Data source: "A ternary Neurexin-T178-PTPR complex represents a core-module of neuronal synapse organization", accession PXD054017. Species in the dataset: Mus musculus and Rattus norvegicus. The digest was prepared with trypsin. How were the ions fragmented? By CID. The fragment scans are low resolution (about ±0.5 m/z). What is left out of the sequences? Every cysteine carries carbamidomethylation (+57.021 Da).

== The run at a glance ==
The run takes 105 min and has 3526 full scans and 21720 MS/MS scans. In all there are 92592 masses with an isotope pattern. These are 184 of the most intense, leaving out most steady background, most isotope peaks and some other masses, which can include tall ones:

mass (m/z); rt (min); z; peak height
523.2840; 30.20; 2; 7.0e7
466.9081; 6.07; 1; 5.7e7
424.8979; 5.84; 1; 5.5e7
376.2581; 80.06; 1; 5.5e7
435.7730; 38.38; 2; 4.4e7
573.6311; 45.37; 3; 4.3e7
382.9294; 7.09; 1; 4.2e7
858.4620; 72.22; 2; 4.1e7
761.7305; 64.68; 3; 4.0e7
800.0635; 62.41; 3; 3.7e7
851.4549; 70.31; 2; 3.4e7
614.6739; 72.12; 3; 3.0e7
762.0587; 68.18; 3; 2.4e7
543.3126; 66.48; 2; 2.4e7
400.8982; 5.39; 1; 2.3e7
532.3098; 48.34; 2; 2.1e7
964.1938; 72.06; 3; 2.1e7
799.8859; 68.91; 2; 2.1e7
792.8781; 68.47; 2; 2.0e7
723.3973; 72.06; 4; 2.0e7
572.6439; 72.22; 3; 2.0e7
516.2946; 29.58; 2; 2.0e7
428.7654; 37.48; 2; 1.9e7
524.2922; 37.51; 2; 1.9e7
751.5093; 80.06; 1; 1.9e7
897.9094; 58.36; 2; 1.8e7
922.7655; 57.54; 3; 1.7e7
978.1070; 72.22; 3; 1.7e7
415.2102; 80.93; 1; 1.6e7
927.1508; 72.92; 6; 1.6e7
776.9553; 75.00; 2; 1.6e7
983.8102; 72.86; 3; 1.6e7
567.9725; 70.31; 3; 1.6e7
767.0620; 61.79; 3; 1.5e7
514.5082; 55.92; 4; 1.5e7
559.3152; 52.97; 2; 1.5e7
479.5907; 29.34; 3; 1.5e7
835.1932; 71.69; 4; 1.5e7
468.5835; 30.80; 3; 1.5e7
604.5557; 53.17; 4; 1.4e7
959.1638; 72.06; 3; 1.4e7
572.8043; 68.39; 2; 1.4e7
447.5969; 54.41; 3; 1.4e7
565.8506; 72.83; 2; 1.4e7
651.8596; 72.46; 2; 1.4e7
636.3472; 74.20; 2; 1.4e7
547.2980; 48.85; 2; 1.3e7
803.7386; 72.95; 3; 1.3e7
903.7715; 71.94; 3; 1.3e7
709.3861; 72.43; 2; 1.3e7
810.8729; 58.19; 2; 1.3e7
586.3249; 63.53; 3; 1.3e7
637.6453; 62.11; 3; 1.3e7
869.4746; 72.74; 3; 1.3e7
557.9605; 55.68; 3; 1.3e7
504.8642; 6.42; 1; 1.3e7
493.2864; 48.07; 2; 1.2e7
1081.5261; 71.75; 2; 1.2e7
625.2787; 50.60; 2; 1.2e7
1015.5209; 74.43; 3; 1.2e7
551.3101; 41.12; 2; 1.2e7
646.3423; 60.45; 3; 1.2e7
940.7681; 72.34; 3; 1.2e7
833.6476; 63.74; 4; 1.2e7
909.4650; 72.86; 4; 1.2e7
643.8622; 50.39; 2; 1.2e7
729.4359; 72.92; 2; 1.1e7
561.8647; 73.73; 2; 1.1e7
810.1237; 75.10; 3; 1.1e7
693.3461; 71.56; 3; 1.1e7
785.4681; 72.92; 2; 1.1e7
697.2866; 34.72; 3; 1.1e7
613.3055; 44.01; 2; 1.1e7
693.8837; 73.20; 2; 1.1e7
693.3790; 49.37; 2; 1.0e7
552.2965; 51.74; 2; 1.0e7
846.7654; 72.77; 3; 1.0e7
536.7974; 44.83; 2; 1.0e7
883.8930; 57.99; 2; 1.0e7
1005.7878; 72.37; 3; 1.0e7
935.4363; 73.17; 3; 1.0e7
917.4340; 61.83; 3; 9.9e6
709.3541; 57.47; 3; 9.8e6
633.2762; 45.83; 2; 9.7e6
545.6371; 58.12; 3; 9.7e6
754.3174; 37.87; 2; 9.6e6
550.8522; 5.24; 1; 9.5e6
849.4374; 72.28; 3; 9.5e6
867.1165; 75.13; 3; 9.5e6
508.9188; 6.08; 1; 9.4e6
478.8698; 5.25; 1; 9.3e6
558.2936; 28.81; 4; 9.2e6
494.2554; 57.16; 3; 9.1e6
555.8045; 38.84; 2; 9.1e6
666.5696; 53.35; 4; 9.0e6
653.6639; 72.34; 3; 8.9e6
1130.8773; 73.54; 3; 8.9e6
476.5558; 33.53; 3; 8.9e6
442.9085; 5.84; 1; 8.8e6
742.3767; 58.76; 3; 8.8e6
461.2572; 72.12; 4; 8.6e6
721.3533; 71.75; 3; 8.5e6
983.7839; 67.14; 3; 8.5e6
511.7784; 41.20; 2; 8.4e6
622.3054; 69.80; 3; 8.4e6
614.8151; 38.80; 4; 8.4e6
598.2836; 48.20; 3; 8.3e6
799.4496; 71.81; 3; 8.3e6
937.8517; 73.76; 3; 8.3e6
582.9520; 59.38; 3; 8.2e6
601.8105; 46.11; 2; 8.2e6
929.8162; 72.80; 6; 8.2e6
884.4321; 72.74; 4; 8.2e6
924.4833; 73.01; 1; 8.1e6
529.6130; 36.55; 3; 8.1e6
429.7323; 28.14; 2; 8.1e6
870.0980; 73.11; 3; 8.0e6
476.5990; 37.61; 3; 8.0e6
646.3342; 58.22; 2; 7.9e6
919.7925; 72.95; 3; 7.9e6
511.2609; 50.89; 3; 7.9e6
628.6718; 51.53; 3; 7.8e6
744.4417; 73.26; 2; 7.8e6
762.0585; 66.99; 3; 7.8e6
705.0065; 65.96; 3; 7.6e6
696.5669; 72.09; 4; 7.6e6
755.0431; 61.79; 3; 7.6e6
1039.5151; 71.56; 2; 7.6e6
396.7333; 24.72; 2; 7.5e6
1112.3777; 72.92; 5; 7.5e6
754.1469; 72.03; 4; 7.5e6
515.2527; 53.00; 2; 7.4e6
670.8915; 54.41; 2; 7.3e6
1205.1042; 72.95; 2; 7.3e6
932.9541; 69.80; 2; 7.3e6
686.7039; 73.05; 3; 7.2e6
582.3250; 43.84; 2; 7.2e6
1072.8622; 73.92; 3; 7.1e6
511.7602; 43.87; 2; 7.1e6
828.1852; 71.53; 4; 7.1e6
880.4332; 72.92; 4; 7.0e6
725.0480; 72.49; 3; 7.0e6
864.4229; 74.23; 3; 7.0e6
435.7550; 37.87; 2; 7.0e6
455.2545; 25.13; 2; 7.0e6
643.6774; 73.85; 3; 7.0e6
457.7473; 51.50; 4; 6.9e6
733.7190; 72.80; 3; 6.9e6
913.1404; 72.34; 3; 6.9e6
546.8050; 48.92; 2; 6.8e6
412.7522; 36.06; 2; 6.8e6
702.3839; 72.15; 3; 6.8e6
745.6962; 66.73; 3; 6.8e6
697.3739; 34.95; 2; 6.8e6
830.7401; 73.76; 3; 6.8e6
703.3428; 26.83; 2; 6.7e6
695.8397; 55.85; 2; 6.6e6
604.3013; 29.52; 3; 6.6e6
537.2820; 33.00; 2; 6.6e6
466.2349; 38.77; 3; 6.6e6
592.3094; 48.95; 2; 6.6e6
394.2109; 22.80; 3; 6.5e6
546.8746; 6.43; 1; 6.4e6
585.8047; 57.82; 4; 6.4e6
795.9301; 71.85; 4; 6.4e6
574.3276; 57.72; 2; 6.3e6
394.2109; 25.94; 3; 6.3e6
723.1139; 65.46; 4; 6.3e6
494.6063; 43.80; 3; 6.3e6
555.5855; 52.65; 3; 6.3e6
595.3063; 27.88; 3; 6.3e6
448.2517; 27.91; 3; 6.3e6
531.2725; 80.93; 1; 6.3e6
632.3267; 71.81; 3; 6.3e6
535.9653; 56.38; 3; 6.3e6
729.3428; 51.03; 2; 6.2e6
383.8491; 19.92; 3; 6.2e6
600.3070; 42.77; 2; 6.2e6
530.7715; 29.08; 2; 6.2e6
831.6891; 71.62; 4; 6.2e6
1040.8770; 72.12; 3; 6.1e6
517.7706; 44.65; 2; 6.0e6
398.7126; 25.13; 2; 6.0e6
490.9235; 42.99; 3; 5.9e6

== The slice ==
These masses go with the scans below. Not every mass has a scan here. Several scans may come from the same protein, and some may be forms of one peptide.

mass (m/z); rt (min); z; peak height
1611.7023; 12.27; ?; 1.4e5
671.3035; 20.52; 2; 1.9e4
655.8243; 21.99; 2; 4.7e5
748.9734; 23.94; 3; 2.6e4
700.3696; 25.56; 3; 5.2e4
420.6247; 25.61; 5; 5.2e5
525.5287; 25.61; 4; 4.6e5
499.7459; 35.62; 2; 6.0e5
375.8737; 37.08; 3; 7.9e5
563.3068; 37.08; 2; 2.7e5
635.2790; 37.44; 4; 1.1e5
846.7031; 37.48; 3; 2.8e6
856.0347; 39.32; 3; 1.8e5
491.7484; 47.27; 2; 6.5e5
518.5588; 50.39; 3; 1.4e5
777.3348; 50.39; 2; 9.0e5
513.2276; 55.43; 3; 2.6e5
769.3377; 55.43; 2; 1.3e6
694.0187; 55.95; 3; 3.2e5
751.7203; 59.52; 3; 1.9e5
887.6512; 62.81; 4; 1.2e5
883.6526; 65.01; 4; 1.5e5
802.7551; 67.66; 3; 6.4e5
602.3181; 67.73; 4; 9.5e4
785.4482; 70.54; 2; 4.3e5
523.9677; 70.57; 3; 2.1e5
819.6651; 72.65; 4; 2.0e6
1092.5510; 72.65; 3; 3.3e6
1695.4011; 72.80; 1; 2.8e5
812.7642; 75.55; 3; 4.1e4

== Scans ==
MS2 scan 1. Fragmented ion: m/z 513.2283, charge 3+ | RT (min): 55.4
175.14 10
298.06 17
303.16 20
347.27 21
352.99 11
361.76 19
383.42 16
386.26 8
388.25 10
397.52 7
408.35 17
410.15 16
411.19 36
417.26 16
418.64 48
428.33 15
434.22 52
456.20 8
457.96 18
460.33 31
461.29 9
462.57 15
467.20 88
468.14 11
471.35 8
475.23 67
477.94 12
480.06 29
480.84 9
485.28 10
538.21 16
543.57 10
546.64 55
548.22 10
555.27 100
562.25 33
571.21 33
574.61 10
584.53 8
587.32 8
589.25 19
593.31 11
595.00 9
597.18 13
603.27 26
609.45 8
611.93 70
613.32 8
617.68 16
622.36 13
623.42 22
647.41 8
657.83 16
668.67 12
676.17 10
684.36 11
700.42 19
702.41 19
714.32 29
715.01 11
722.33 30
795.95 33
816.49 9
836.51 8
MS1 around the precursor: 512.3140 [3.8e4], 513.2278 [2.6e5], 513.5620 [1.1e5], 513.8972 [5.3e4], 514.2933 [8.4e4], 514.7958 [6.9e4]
Explained peaks: 175.14 (y1); 303.16 (y2); 361.76 (y5^2+); 411.19 (b3-H2O); 418.64 (y6^2+); 434.22 (y3); 475.23 (y7^2+); 555.27 (y8^2+); 562.25 (y4); 571.21 (b4-H2O); 589.25 (b4); 609.45 (b9-H2O^2+); 611.93 (y9^2+); 684.36 (b5-H2O); 702.41 (b5); 722.33 (y5)
Interpretation: EWLCLNCQMQR [0.99]
From: Protein bassoon (Bsn, O88737) (or a close relative)

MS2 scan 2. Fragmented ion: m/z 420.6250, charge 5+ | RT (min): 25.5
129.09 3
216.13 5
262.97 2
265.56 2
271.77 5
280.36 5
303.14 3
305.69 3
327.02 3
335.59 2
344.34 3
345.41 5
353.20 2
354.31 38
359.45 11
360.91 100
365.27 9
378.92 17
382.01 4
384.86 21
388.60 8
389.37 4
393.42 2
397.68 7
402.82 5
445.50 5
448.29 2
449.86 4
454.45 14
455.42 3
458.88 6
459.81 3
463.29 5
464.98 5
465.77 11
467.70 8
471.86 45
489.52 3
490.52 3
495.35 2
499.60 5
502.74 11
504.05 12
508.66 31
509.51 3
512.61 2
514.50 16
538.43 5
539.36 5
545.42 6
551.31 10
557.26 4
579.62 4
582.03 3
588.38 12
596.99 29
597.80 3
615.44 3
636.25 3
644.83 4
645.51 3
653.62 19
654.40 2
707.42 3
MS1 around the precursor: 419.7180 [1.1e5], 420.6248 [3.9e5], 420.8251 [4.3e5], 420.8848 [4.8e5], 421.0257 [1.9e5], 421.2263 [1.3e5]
Explained peaks: 303.14 (b3); 354.31 (y7^2+); 359.45 (y11^3+); 388.60 (y12^3+); 454.45 (y9^2+); 471.86 (y14^3+); 514.50 (y15^3+); 539.36 (y5); 596.99 (b11^2+); 653.62 (b12^2+); 707.42 (y7)
Interpretation: SKSQQQLHSPALSPAHSPAK [0.99]
From: Protein bassoon (Bsn, O88737)

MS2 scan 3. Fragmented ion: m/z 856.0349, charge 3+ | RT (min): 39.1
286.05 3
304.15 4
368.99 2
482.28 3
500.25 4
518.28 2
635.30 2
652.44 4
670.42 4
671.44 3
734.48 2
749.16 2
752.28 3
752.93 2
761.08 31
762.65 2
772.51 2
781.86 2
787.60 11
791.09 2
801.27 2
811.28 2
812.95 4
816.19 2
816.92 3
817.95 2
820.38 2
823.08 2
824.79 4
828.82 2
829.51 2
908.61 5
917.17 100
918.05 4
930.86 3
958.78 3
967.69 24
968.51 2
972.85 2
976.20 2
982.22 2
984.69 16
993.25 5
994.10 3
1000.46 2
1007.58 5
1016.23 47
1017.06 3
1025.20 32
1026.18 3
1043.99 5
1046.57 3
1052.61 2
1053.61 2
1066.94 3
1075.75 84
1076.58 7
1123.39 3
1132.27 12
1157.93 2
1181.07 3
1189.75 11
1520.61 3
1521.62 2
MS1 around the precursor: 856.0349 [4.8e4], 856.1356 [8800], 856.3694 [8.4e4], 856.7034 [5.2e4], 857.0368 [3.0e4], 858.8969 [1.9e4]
Explained peaks: 286.05 (b3-H2O); 304.15 (b3); 500.25 (b5-H2O); 518.28 (b5); 761.08 (y12^2+); 787.60 (y6 or y20-H2O^3+); 824.79 (y13^2+); 917.17 (y15^2+); 967.69 (y16^2+); 1016.23 (y17-H2O^2+); 1025.20 (y17^2+); 1046.57 (b10); 1075.75 (y18^2+); 1132.27 (y19^2+); 1189.75 (y20^2+); 1520.61 (y12); 1521.62 (y12 isotope)
Interpretation: TSDLTS[Formyl]TPSQPNFNTCTQCHNK [0.35]
From: Protein bassoon (Bsn, O88737), if the peptide is right

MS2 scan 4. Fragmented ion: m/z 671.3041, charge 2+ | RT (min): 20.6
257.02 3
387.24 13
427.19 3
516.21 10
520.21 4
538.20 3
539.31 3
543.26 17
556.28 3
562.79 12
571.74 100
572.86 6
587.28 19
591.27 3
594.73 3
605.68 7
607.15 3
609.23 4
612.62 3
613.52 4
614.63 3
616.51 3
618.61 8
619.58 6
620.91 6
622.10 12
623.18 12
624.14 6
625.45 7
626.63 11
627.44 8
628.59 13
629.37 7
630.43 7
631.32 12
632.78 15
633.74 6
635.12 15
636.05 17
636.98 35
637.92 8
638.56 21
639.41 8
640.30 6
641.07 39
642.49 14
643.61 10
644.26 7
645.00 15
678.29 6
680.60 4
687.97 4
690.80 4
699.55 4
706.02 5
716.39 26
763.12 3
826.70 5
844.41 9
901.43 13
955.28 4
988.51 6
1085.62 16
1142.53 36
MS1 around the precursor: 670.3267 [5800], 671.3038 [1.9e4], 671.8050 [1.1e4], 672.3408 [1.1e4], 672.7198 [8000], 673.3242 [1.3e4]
Explained peaks: 257.02 (b3); 387.24 (y3); 516.21 (y4); 543.26 (y10^2+); 562.79 (y11-H2O^2+); 571.74 (y11^2+); 587.28 (y5); 609.23 (b7-NH3); 636.05 (y12^2+); 716.39 (y6); 844.41 (y7); 901.43 (y8); 988.51 (y9); 1085.62 (y10); 1142.53 (y11)
Interpretation: AQGPSGQEAES[Formyl]PR [0.85]
From: Protein bassoon (Bsn, O88737)

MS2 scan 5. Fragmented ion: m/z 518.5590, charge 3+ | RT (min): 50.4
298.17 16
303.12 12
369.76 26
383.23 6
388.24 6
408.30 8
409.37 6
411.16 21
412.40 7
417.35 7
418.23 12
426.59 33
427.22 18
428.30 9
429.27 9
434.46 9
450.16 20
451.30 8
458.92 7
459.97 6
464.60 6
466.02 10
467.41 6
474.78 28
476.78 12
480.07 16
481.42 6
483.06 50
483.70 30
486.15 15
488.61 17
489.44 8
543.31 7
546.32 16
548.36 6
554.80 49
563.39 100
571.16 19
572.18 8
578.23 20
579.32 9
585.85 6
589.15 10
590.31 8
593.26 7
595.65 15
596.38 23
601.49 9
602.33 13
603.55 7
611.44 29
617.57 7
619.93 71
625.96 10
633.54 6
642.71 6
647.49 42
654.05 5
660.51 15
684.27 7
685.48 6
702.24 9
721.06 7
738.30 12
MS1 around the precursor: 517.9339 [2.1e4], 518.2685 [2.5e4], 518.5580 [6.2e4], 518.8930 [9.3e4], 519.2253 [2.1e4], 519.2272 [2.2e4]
Against scan 1, the neutral mass is about 15.99 Da heavier. Shared peaks include that scan's b4, b5 and y2. Moved by the same mass, divided by the ion's charge: that scan's y3 to 450.16, y4 to 578.23, y5 to 738.30, y5^2+ to 369.76, y6^2+ to 426.59.
Explained peaks: 298.17 (b2-H2O); 303.12 (y2); 369.76 (y5^2+); 411.16 (b3-H2O); 426.59 (y6^2+); 450.16 (y3); 451.30 (y3 isotope); 483.06 (y7^2+); 488.61 (b7^2+); 563.39 (y8^2+); 571.16 (b4-H2O); 572.18 (b4-H2O isotope); 578.23 (y4); 579.32 (y4 isotope); 589.15 (b4); 619.93 (y9^2+); 702.24 (b5); 738.30 (y5)
Interpretation: EWLCLNCQM[Oxidation]QR [0.99]
From: Protein bassoon (Bsn, O88737) (or a close relative)

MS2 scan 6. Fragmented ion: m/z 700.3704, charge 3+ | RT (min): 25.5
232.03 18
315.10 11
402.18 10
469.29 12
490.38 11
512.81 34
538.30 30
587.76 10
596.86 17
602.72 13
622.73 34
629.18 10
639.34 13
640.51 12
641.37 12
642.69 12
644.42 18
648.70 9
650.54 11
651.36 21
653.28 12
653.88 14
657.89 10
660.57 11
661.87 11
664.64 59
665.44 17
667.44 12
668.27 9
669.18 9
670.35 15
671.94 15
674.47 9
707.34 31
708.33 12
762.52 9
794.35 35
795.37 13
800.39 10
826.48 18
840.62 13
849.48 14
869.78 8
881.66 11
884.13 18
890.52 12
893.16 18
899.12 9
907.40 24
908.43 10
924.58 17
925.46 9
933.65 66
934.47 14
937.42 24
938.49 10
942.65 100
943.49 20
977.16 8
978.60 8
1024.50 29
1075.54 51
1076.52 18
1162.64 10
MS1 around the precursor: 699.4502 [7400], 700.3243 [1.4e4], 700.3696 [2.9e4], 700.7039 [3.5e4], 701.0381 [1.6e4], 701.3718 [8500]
The same neutral mass as scan 2, at another charge and at about the same time. Shared peaks include scan 2's b11^2+, b12^2+ and y7.
Explained peaks: 315.10 (y3); 402.18 (y4); 469.29 (b8^2+); 512.81 (b9^2+); 538.30 (y11^2+); 587.76 (b11-H2O^2+); 596.86 (b11^2+); 644.42 (b12-H2O^2+); 650.54 (y13^2+); 653.28 (b12^2+); 707.34 (y7); 708.33 (y7 isotope); 794.35 (y8); 795.37 (y8 isotope); 800.39 (b7); 849.48 (b16^2+); 893.16 (b17^2+); 899.12 (y17^2+); 907.40 (y9); 908.43 (y9 isotope); 937.42 (b8); 938.49 (b8 isotope); 942.65 (y18^2+); 977.16 (b19^2+); 978.60 (y10); 1024.50 (b9); 1075.54 (y11); 1076.52 (y11 isotope); 1162.64 (y12)
Interpretation: SKSQQQLHSPALSPAHSPAK [0.99]
From: Protein bassoon (Bsn, O88737)

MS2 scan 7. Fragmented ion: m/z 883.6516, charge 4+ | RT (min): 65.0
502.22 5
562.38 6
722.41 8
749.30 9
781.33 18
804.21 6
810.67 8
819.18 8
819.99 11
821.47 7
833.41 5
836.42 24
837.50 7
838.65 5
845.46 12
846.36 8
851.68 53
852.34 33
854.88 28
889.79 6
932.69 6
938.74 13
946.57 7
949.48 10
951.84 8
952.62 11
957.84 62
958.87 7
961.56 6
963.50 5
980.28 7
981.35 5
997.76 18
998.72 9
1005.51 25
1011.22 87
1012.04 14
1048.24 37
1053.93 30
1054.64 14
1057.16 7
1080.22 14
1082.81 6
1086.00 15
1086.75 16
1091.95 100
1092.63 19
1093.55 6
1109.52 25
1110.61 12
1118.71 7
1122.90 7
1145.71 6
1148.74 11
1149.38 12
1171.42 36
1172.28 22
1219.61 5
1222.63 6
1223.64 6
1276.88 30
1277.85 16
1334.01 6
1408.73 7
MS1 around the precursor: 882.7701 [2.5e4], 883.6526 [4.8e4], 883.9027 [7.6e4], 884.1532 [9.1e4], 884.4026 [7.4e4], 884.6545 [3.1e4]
Explained peaks: 502.22 (b4); 562.38 (y4); 722.41 (y5); 781.33 (y18^3+); 833.41 (y12^2+); 836.42 (y6); 837.50 (y6 isotope); 851.68 (y20^3+); 938.74 (y22^3+ or y14-NH3^2+); 949.48 (y7); 957.84 (y23^3+); 980.28 (b8); 981.35 (b8 isotope); 997.76 (y15^2+); 1011.22 (y24^3+); 1053.93 (y16^2+ or y25^3+); 1091.95 (y26^3+); 1109.52 (y8); 1110.61 (y8 isotope); 1171.42 (y18^2+); 1222.63 (y9); 1276.88 (y20^2+); 1408.73 (y10)
Interpretation: VCNQCGFNPNPHLTQVKEWLCLNCQMQR [0.99]
From: Protein bassoon (Bsn, O88737)

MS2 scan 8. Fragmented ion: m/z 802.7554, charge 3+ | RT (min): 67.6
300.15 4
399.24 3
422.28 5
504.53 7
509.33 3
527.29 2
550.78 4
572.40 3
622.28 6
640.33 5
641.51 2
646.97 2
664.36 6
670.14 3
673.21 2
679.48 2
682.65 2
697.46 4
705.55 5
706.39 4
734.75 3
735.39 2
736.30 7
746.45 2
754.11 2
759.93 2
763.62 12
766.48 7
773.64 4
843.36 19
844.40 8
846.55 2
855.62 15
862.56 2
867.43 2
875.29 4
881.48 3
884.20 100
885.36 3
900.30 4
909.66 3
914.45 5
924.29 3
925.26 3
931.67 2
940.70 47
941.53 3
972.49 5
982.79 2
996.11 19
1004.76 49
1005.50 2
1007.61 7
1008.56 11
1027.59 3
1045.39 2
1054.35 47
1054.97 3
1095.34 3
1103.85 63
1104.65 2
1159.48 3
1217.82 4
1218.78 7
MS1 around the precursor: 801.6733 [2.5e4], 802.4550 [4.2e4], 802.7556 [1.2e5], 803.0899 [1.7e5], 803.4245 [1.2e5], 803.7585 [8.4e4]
Explained peaks: 300.15 (b3); 399.24 (b4); 527.29 (b5); 640.33 (b6); 641.51 (b6 isotope); 746.45 (y7); 763.62 (y13^2+); 843.36 (y8); 844.40 (y8 isotope); 855.62 (y15^2+); 881.48 (b9); 884.20 (y16^2+); 940.70 (y17^2+); 972.49 (y9); 1004.76 (y18^2+); 1054.35 (y19^2+); 1103.85 (y20^2+); 1159.48 (b11)
Interpretation: SIVVQIGIADYFKEPSSPEAQK [0.99]
From: F-box only protein 41 (Fbxo41, Q6NS60)

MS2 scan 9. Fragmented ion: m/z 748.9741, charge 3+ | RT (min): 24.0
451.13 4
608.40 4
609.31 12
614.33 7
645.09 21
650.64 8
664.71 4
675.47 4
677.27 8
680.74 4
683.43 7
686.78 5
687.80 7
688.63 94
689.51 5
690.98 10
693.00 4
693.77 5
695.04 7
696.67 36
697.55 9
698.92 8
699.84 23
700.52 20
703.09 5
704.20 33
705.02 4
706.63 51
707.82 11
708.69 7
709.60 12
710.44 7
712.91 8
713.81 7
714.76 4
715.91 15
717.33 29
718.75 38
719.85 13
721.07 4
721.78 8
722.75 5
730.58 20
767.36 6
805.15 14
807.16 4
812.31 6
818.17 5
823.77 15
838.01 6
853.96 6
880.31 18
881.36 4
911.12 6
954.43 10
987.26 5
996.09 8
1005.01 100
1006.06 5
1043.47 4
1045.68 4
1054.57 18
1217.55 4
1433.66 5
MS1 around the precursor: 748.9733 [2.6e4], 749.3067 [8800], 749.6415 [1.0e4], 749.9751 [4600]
Explained peaks: 451.13 (y4); 609.31 (y10^2+); 614.33 (y5); 683.43 (b13^2+); 700.52 (b19^3+); 717.33 (y12^2+); 812.31 (b8); 853.96 (y15^2+); 880.31 (y7); 911.12 (y16^2+); 954.43 (y17^2+); 1005.01 (y18^2+); 1043.47 (y8); 1054.57 (y19^2+); 1217.55 (y10); 1433.66 (y12)
Interpretation: HVTSNASDSESSYHEYGCSK [0.99]
From: Disks large homolog 1 (Dlg1, E9Q9H0)

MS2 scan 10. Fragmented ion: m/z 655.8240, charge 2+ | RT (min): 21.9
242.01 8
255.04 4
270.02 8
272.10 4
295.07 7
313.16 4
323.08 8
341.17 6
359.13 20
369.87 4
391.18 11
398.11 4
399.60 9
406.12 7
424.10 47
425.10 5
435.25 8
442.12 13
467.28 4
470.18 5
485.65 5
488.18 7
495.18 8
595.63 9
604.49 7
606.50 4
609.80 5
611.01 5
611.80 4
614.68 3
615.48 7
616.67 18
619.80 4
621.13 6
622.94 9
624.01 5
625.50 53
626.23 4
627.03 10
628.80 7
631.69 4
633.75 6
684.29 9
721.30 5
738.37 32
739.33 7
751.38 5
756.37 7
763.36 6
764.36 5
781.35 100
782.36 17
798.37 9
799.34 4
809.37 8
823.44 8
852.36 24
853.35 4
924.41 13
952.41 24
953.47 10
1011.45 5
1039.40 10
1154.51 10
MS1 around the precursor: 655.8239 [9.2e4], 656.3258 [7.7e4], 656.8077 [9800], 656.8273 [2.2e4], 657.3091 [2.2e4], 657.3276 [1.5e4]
Explained peaks: 242.01 (a3); 255.04 (y2-NH3); 270.02 (b3); 272.10 (y2); 313.16 (a4); 323.08 (b4-H2O); 359.13 (y3); 399.60 (y7^2+); 424.10 (b5-H2O); 435.25 (y8^2+); 442.12 (b5); 470.18 (y4-H2O); 485.65 (y9^2+); 488.18 (y4); 495.18 (b6-H2O); 626.23 (y5-H2O); 684.29 (y6-NH3); 781.35 (y7-NH3); 782.36 (y7-NH3 isotope); 798.37 (y7); 799.34 (y7 isotope); 823.44 (b9); 852.36 (y8-NH3); 853.35 (y8-NH3 isotope); 924.41 (a10); 952.41 (b10); 1011.45 (a11); 1039.40 (b11)
Interpretation: [Gln->pyro-Glu]-QASATAPGRESPR [0.99]
From: Protein bassoon (Bsn, O88737)

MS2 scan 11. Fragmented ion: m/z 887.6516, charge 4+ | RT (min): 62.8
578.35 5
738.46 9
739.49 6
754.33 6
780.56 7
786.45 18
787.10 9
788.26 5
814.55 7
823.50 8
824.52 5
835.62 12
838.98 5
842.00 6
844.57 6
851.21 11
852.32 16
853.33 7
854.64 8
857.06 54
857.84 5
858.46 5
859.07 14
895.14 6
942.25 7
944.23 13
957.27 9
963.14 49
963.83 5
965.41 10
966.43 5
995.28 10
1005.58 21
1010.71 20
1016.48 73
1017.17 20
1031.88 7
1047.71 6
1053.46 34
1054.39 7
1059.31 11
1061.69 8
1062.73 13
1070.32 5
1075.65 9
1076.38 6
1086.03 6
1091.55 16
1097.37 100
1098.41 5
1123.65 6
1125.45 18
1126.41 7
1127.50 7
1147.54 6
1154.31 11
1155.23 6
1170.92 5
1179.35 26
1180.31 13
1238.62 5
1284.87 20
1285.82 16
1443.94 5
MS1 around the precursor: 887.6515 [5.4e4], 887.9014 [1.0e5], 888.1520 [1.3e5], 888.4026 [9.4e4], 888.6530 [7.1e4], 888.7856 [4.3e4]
Relative to scan 7, this peptide measures about 16.00 Da heavier. Shifted by that mass: that scan's y4 to 578.35, y5 to 738.46, y6 to 852.32, y7 to 965.41, y8 to 1125.45.
Explained peaks: 578.35 (y4); 738.46 (y5); 739.49 (y5 isotope); 786.45 (y18^3+); 852.32 (y6); 853.33 (y6 isotope); 857.06 (y20^3+); 963.14 (y23^3+); 965.41 (y7); 966.43 (y7 isotope); 1005.58 (y15^2+); 1016.48 (y24^3+); 1059.31 (b9-H2O); 1062.73 (b18^2+); 1125.45 (y8); 1126.41 (y8 isotope); 1179.35 (y18^2+); 1238.62 (y9); 1284.87 (y20^2+); 1443.94 (y23^2+)
Interpretation: VCNQCGFNPNPHLTQVKEWLCLNCQM[Oxidation]QR [0.99]
From: Protein bassoon (Bsn, O88737)

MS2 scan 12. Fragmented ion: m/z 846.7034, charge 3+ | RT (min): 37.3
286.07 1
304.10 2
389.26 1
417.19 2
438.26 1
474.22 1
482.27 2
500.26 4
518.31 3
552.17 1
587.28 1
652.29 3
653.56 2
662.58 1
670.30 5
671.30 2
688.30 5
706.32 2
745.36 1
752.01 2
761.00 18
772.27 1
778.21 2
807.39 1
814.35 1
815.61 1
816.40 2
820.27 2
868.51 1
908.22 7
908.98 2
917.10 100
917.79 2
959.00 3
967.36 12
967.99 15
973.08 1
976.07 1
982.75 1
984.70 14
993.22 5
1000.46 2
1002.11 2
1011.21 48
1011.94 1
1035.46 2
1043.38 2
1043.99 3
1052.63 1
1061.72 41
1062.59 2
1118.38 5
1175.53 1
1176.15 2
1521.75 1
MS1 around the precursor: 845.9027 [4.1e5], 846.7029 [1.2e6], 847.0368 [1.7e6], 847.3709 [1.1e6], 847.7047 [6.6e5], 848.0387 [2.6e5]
Explained peaks: 304.10 (b3); 500.26 (b5-H2O); 518.31 (b5); 688.30 (b7-H2O); 761.00 (y12^2+); 917.10 (y15^2+); 967.36 (y16^2+); 1002.11 (y17-H2O^2+); 1011.21 (y17^2+); 1061.72 (y18^2+); 1118.38 (y19^2+)
Interpretation: TSDLTSTPSQPNFNTCTQCHNK [0.90]
From: Protein bassoon (Bsn, O88737)

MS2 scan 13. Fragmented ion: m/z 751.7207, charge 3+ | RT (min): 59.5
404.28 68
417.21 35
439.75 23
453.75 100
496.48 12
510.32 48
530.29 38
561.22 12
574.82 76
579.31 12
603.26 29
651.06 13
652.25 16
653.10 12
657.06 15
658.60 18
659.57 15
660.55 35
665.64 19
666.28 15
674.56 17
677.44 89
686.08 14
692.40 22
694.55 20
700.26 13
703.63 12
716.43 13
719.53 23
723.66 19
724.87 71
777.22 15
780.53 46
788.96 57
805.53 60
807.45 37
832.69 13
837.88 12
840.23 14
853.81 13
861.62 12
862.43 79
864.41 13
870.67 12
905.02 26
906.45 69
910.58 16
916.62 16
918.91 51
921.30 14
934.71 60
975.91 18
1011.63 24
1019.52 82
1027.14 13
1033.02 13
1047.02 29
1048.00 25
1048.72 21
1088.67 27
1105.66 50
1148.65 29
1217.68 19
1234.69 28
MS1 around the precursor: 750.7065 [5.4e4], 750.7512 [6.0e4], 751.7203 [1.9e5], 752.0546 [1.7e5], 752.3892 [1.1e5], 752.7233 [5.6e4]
Explained peaks: 404.28 (y6^2+); 417.21 (y3); 574.82 (y9^2+); 603.26 (b11^2+); 703.63 (y12^2+); 807.45 (y6); 832.69 (y14^2+); 837.88 (b15^2+); 918.91 (b16^2+); 1148.65 (y9)
Interpretation: M[Oxidation]TDLLEEGVTVIENIYKNR [0.90]
From: Syntaxin binding protein 3 (Stxbp3, Q99PV2, Rattus norvegicus)

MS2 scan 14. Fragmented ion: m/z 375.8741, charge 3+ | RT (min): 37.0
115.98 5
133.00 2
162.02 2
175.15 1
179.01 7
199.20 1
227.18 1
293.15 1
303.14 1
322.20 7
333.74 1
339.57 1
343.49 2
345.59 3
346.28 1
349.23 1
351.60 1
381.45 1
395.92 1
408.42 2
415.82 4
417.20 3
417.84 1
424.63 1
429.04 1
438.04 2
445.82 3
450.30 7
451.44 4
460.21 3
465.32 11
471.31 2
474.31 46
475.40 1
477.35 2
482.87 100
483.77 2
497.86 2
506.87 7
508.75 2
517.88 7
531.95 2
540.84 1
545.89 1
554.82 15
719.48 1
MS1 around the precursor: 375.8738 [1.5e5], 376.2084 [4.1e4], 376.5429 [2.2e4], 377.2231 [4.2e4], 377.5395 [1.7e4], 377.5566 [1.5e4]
Explained peaks: 179.01 (y1); 417.20 (b7^2+); 445.82 (b8^2+); 450.30 (y8^2+); 465.32 (b9-H2O^2+); 474.31 (b9^2+); 477.35 (b4); 506.87 (y9^2+)
Interpretation: ILHIKVEGGC [0.99]
From: F-box only protein 41 (Fbxo41, Q6NS60)

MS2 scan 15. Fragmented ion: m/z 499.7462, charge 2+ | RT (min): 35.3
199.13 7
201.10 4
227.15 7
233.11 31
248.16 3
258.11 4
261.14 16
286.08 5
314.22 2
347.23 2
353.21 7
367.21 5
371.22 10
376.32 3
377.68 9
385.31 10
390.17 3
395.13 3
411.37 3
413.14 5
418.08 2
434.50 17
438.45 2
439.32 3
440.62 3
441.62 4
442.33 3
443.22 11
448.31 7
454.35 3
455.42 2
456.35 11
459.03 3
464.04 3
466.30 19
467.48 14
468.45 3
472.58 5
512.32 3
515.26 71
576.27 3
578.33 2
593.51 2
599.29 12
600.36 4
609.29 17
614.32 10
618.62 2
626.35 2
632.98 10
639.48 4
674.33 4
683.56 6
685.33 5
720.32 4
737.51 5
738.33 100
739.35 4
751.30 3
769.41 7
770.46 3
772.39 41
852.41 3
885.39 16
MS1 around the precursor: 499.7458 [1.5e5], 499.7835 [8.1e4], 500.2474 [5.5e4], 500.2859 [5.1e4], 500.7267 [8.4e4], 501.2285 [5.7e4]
Explained peaks: 233.11 (a2); 248.16 (y2); 261.14 (b2); 347.23 (y3); 390.17 (b3); 443.22 (y7^2+); 609.29 (y5); 720.32 (y6-H2O); 738.33 (y6); 739.35 (y6 isotope); 751.30 (b6); 852.41 (b7); 885.39 (y7)
Interpretation: LFEDM[Oxidation]VTK [0.99]
From: F-box only protein 41 (Fbxo41, Q6NS60)

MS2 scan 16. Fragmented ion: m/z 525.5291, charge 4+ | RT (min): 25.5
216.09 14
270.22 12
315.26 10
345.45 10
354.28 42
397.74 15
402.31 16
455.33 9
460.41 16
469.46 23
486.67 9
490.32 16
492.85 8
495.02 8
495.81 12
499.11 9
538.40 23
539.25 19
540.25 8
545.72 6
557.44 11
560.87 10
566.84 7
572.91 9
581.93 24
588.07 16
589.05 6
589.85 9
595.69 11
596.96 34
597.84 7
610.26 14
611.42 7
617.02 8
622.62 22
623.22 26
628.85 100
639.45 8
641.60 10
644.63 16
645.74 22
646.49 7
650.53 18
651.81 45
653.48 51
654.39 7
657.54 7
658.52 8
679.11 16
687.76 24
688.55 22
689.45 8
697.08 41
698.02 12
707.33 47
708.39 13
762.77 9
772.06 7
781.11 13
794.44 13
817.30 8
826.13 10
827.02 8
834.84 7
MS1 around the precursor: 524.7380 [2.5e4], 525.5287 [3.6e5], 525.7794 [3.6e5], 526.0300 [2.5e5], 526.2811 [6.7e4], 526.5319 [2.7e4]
The same neutral mass as scan 2, at another charge and at about the same time. Shared peaks include that scan's b11^2+, b12^2+, y5, y7 and y7^2+.
Explained peaks: 216.09 (b2); 270.22 (y5^2+); 315.26 (y3); 354.28 (y7^2+); 402.31 (y4); 538.40 (y11^2+); 539.25 (y5); 540.25 (y5 isotope); 581.93 (y12^2+); 596.96 (b11^2+); 610.26 (y6); 611.42 (y6 isotope); 628.85 (y18^3+); 650.53 (y13^2+); 651.81 (b19^3+); 653.48 (b12^2+); 697.08 (b13^2+); 707.33 (y7); 708.39 (y7 isotope); 772.06 (b15-H2O^2+); 781.11 (b15^2+); 794.44 (y8); 834.84 (y16^2+)
Interpretation: SKSQQQLHSPALSPAHSPAK [0.99]
From: Protein bassoon (Bsn, O88737)

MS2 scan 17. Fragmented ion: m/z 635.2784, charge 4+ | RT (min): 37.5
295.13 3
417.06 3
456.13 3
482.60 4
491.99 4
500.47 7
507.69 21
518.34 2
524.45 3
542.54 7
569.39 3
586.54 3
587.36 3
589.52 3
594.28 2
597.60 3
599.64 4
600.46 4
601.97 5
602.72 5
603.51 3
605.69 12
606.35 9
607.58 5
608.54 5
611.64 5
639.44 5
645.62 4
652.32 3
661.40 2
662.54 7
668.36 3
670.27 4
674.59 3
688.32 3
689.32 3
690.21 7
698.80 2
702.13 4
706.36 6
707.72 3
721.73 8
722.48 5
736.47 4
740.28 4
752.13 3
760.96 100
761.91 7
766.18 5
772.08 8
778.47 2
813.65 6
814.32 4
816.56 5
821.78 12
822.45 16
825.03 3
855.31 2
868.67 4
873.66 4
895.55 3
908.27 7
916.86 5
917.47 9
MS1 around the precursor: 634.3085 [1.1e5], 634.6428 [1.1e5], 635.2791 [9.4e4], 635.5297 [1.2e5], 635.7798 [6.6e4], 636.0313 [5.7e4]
Explained peaks: 507.69 (y12^3+); 518.34 (b5); 606.35 (b12-H2O^2+); 706.36 (b7); 760.96 (y12^2+)
Interpretation: TSDLTSTPSQPNFNTCTQCHNK [0.90]
From: Protein bassoon (Bsn, O88737)

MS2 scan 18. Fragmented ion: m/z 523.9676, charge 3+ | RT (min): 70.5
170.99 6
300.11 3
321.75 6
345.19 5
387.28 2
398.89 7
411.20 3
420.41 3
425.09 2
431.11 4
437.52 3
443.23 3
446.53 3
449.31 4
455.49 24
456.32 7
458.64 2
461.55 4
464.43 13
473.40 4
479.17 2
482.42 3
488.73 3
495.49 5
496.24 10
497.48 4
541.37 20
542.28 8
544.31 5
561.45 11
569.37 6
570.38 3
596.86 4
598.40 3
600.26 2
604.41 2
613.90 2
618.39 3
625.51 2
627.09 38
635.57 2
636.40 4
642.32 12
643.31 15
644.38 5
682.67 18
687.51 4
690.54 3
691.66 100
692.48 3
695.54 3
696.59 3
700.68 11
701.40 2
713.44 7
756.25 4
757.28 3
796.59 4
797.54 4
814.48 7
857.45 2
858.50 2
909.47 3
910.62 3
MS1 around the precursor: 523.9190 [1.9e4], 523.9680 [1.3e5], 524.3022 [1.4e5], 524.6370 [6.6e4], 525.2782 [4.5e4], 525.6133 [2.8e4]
Explained peaks: 170.99 (b2); 300.11 (b3); 345.19 (y3); 431.11 (b4); 464.43 (y9^2+); 541.37 (y5); 542.28 (y5 isotope); 544.31 (b5); 561.45 (y11-H2O^2+); 627.09 (y12-H2O^2+); 642.32 (y6); 643.31 (b6); 644.38 (b6 isotope); 691.66 (y13-H2O^2+); 700.68 (y13^2+); 713.44 (y7); 814.48 (y8); 857.45 (b8)
Interpretation: GLEMLVLTATPVTPK [0.99]
From: F-box only protein 41 (Fbxo41, Q6NS60)

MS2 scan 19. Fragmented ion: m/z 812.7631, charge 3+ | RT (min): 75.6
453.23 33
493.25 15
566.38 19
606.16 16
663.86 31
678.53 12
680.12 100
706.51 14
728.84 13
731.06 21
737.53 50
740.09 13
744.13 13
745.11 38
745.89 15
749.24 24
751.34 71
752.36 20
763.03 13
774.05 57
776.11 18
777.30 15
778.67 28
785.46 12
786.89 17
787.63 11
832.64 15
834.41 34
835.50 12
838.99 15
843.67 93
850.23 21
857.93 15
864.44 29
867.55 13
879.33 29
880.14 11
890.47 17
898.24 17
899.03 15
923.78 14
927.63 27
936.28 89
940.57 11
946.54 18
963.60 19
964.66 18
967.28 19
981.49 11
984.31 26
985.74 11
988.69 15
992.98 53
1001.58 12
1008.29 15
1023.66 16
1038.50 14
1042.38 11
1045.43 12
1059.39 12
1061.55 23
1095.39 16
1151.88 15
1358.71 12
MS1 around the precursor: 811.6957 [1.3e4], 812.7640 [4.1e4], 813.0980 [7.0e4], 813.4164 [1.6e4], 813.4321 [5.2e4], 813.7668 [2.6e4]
Explained peaks: 453.23 (b4); 493.25 (y4); 566.38 (b5); 606.16 (y5); 680.12 (y12^2+); 737.53 (y13^2+); 745.11 (b14^2+); 751.34 (b7); 752.36 (b7 isotope); 786.89 (y14^2+); 834.41 (y7); 835.50 (y7 isotope); 843.67 (y15^2+); 864.44 (b8); 936.28 (y17^2+); 946.54 (b9-NH3); 963.60 (b9 or b18-H2O^2+); 992.98 (y18^2+); 1042.38 (y19^2+); 1061.55 (y9); 1358.71 (y12)
Interpretation: [Gln->pyro-Glu]-QLEVINAIVDPSLNLDLLM[Oxidation]GNR [0.99]
From: Centrosomal protein of 170 kDa protein B (Cep170b, Q80U49)

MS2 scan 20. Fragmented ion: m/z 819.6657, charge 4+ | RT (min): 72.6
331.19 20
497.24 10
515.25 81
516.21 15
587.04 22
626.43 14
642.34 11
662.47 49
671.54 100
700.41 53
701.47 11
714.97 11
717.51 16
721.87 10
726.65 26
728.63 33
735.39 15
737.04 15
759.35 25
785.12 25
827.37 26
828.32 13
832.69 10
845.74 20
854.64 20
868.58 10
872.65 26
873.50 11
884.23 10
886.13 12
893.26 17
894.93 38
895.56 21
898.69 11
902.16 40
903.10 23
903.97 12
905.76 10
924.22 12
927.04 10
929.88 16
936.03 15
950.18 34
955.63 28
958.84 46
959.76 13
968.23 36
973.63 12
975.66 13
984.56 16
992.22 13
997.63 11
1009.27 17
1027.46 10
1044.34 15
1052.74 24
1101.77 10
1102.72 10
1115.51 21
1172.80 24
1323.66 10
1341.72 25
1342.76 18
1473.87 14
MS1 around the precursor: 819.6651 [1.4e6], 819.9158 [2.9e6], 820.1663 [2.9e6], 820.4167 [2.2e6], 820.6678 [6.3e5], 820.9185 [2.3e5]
Explained peaks: 331.19 (y3); 497.24 (y5-H2O); 515.25 (y5); 516.21 (y5 isotope); 626.43 (y6-NH3); 671.54 (y13^2+); 700.41 (y7); 701.47 (y7 isotope); 735.39 (y14^2+); 759.35 (b8); 785.12 (y15^2+); 854.64 (b17^2+ or b9-H2O); 872.65 (b9); 873.50 (b9 isotope); 894.93 (b18-H2O^2+); 902.16 (y17^2+); 955.63 (b10-H2O); 958.84 (y18^2+); 968.23 (b19^2+); 973.63 (b10); 1009.27 (y19^2+); 1027.46 (y10-NH3); 1052.74 (y20^2+); 1101.77 (b11); 1115.51 (y11); 1172.80 (b12); 1323.66 (y13-H2O); 1341.72 (y13); 1473.87 (b15)
Interpretation: LFGLGASLLTQASTLM[Oxidation]SVQPEADTQGQPSPSK [0.99]
From: Protein bassoon (Bsn, O88737)

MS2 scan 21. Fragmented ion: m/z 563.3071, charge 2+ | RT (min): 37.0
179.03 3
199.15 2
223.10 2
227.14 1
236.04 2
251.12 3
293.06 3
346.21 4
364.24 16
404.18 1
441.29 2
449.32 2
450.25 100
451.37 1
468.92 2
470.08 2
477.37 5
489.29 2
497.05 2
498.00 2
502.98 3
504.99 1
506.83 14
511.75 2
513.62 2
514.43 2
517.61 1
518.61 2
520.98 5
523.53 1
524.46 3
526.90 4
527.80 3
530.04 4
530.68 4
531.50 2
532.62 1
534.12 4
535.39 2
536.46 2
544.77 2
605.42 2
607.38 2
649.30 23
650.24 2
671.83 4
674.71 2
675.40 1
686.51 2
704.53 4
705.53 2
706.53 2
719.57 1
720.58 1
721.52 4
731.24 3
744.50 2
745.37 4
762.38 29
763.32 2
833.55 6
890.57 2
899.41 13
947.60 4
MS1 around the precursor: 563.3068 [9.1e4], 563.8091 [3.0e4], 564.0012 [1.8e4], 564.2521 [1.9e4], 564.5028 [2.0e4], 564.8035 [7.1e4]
The same neutral mass as scan 14, at another charge and at about the same time. Recurring here: that scan's b4, y1, y8^2+ and y9^2+.
Explained peaks: 179.03 (y1); 293.06 (y3); 346.21 (b3-H2O); 364.24 (b3); 450.25 (y8^2+); 477.37 (b4); 506.83 (y9^2+); 649.30 (y6); 650.24 (y6 isotope); 686.51 (b6-H2O); 704.53 (b6); 705.53 (b6 isotope); 745.37 (y7-NH3); 762.38 (y7); 763.32 (y7 isotope); 833.55 (b7); 899.41 (y8); 947.60 (b9)
Interpretation: ILHIKVEGGC [0.99]
From: F-box only protein 41 (Fbxo41, Q6NS60)

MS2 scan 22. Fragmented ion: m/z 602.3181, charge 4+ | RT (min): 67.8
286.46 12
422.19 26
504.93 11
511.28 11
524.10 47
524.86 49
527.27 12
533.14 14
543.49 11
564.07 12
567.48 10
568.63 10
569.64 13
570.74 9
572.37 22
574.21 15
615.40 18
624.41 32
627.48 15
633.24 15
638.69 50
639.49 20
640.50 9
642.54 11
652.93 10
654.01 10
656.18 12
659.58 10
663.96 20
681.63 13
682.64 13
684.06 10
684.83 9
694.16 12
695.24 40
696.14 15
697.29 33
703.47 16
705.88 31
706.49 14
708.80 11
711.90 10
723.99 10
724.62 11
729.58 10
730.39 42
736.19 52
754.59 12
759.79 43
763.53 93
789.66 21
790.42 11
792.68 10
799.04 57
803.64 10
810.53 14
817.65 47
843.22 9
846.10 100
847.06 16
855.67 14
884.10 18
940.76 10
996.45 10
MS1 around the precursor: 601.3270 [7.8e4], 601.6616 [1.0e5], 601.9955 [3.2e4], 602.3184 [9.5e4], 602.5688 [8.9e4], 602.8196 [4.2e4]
The same neutral mass as scan 8, at another charge and at about the same time. Shared peaks include scan 8's b5, y8, y13^2+, y15^2+, y16^2+ and y17^2+.
Explained peaks: 527.27 (b5); 572.37 (y5); 624.41 (y11^2+); 654.01 (b12^2+); 697.29 (b7); 705.88 (y12^2+); 736.19 (y20^3+); 763.53 (y13^2+); 799.04 (y14^2+); 810.53 (b8); 843.22 (y8); 855.67 (y15^2+); 884.10 (y16^2+); 940.76 (y17^2+); 996.45 (b10)
Interpretation: SIVVQIGIADYFKEPSSPEAQK [0.99]
From: F-box only protein 41 (Fbxo41, Q6NS60)

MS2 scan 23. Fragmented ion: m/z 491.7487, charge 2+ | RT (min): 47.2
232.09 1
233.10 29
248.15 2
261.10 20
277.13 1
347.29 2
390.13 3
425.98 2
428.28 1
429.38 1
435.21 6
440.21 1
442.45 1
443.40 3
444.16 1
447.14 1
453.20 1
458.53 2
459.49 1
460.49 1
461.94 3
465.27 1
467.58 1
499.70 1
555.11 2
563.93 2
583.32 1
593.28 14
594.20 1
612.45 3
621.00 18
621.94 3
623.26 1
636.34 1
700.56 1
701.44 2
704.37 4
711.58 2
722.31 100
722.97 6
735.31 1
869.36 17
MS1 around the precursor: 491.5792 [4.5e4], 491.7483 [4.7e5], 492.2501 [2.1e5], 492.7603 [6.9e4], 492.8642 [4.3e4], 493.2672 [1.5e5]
Compared with scan 15, the neutral mass is about 16.00 Da lighter. Shared peaks include scan 15's b2 and b3. Moved by the same mass, divided by the ion's charge: scan 15's y5 to 593.28, y6 to 722.31, y7 to 869.36, y7^2+ to 435.21.
Explained peaks: 233.10 (a2); 261.10 (b2); 390.13 (b3); 435.21 (y7^2+); 593.28 (y5); 594.20 (y5 isotope); 704.37 (y6-H2O); 722.31 (y6); 869.36 (y7)
Interpretation: LFEDMVTK [0.99]
From: F-box only protein 41 (Fbxo41, Q6NS60)

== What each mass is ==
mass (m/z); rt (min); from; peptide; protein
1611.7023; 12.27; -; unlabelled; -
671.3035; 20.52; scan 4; AQGPSGQEAES[Formyl]PR; Bsn
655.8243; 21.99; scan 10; [Gln->pyro-Glu]-QASATAPGRESPR; Bsn
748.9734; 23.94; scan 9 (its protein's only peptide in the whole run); HVTSNASDSESSYHEYGCSK; Dlg1 (rests on one peptide)
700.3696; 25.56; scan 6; SKSQQQLHSPALSPAHSPAK; Bsn
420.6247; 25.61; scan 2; SKSQQQLHSPALSPAHSPAK; Bsn
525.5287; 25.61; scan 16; SKSQQQLHSPALSPAHSPAK; Bsn
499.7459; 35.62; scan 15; LFEDM[Oxidation]VTK; Fbxo41
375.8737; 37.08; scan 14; ILHIKVEGGC; Fbxo41
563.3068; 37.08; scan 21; ILHIKVEGGC; Fbxo41
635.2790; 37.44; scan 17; TSDLTSTPSQPNFNTCTQCHNK; Bsn
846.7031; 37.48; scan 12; TSDLTSTPSQPNFNTCTQCHNK; Bsn
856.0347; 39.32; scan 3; TSDLTS[Formyl]TPSQPNFNTCTQCHNK (only a guess); Bsn, if the peptide is right
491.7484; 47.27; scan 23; LFEDMVTK; Fbxo41
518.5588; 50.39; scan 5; EWLCLNCQM[Oxidation]QR; Bsn (or a close relative)
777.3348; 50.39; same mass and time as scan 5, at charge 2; EWLCLNCQM[Oxidation]QR; Bsn (or a close relative)
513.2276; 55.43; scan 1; EWLCLNCQMQR; Bsn (or a close relative)
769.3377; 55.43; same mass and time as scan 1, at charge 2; EWLCLNCQMQR; Bsn (or a close relative)
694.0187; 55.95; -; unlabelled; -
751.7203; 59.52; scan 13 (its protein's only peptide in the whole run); M[Oxidation]TDLLEEGVTVIENIYKNR; Stxbp3 (rests on one peptide)
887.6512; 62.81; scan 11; VCNQCGFNPNPHLTQVKEWLCLNCQM[Oxidation]QR; Bsn
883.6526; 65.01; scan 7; VCNQCGFNPNPHLTQVKEWLCLNCQMQR; Bsn
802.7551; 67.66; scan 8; SIVVQIGIADYFKEPSSPEAQK; Fbxo41
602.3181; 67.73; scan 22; SIVVQIGIADYFKEPSSPEAQK; Fbxo41
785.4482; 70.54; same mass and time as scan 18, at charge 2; GLEMLVLTATPVTPK; Fbxo41
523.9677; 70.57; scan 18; GLEMLVLTATPVTPK; Fbxo41
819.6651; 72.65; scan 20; LFGLGASLLTQASTLM[Oxidation]SVQPEADTQGQPSPSK; Bsn
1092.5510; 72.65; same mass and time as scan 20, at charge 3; LFGLGASLLTQASTLM[Oxidation]SVQPEADTQGQPSPSK; Bsn
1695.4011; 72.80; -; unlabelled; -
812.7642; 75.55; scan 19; [Gln->pyro-Glu]-QLEVINAIVDPSLNLDLLM[Oxidation]GNR; Cep170b

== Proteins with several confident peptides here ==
- Scans 1, 2, 4, 5, 6, 7, 10, 11, 12, 16, 17 and 20: 7 peptides of Protein bassoon (Bsn, O88737). These scans cover residues 95-107, 111-123, 172-221, 233-252 and 348-379 of its 3942 residues. 1 of the peptides could also come from a close relative. Scan 3 may belong here too.
- Scans 8, 14, 15, 18, 21, 22 and 23: 4 peptides of F-box only protein 41 (Fbxo41, Q6NS60). These scans cover residues 794-808, 822-851 and 864-873 of its 873 residues.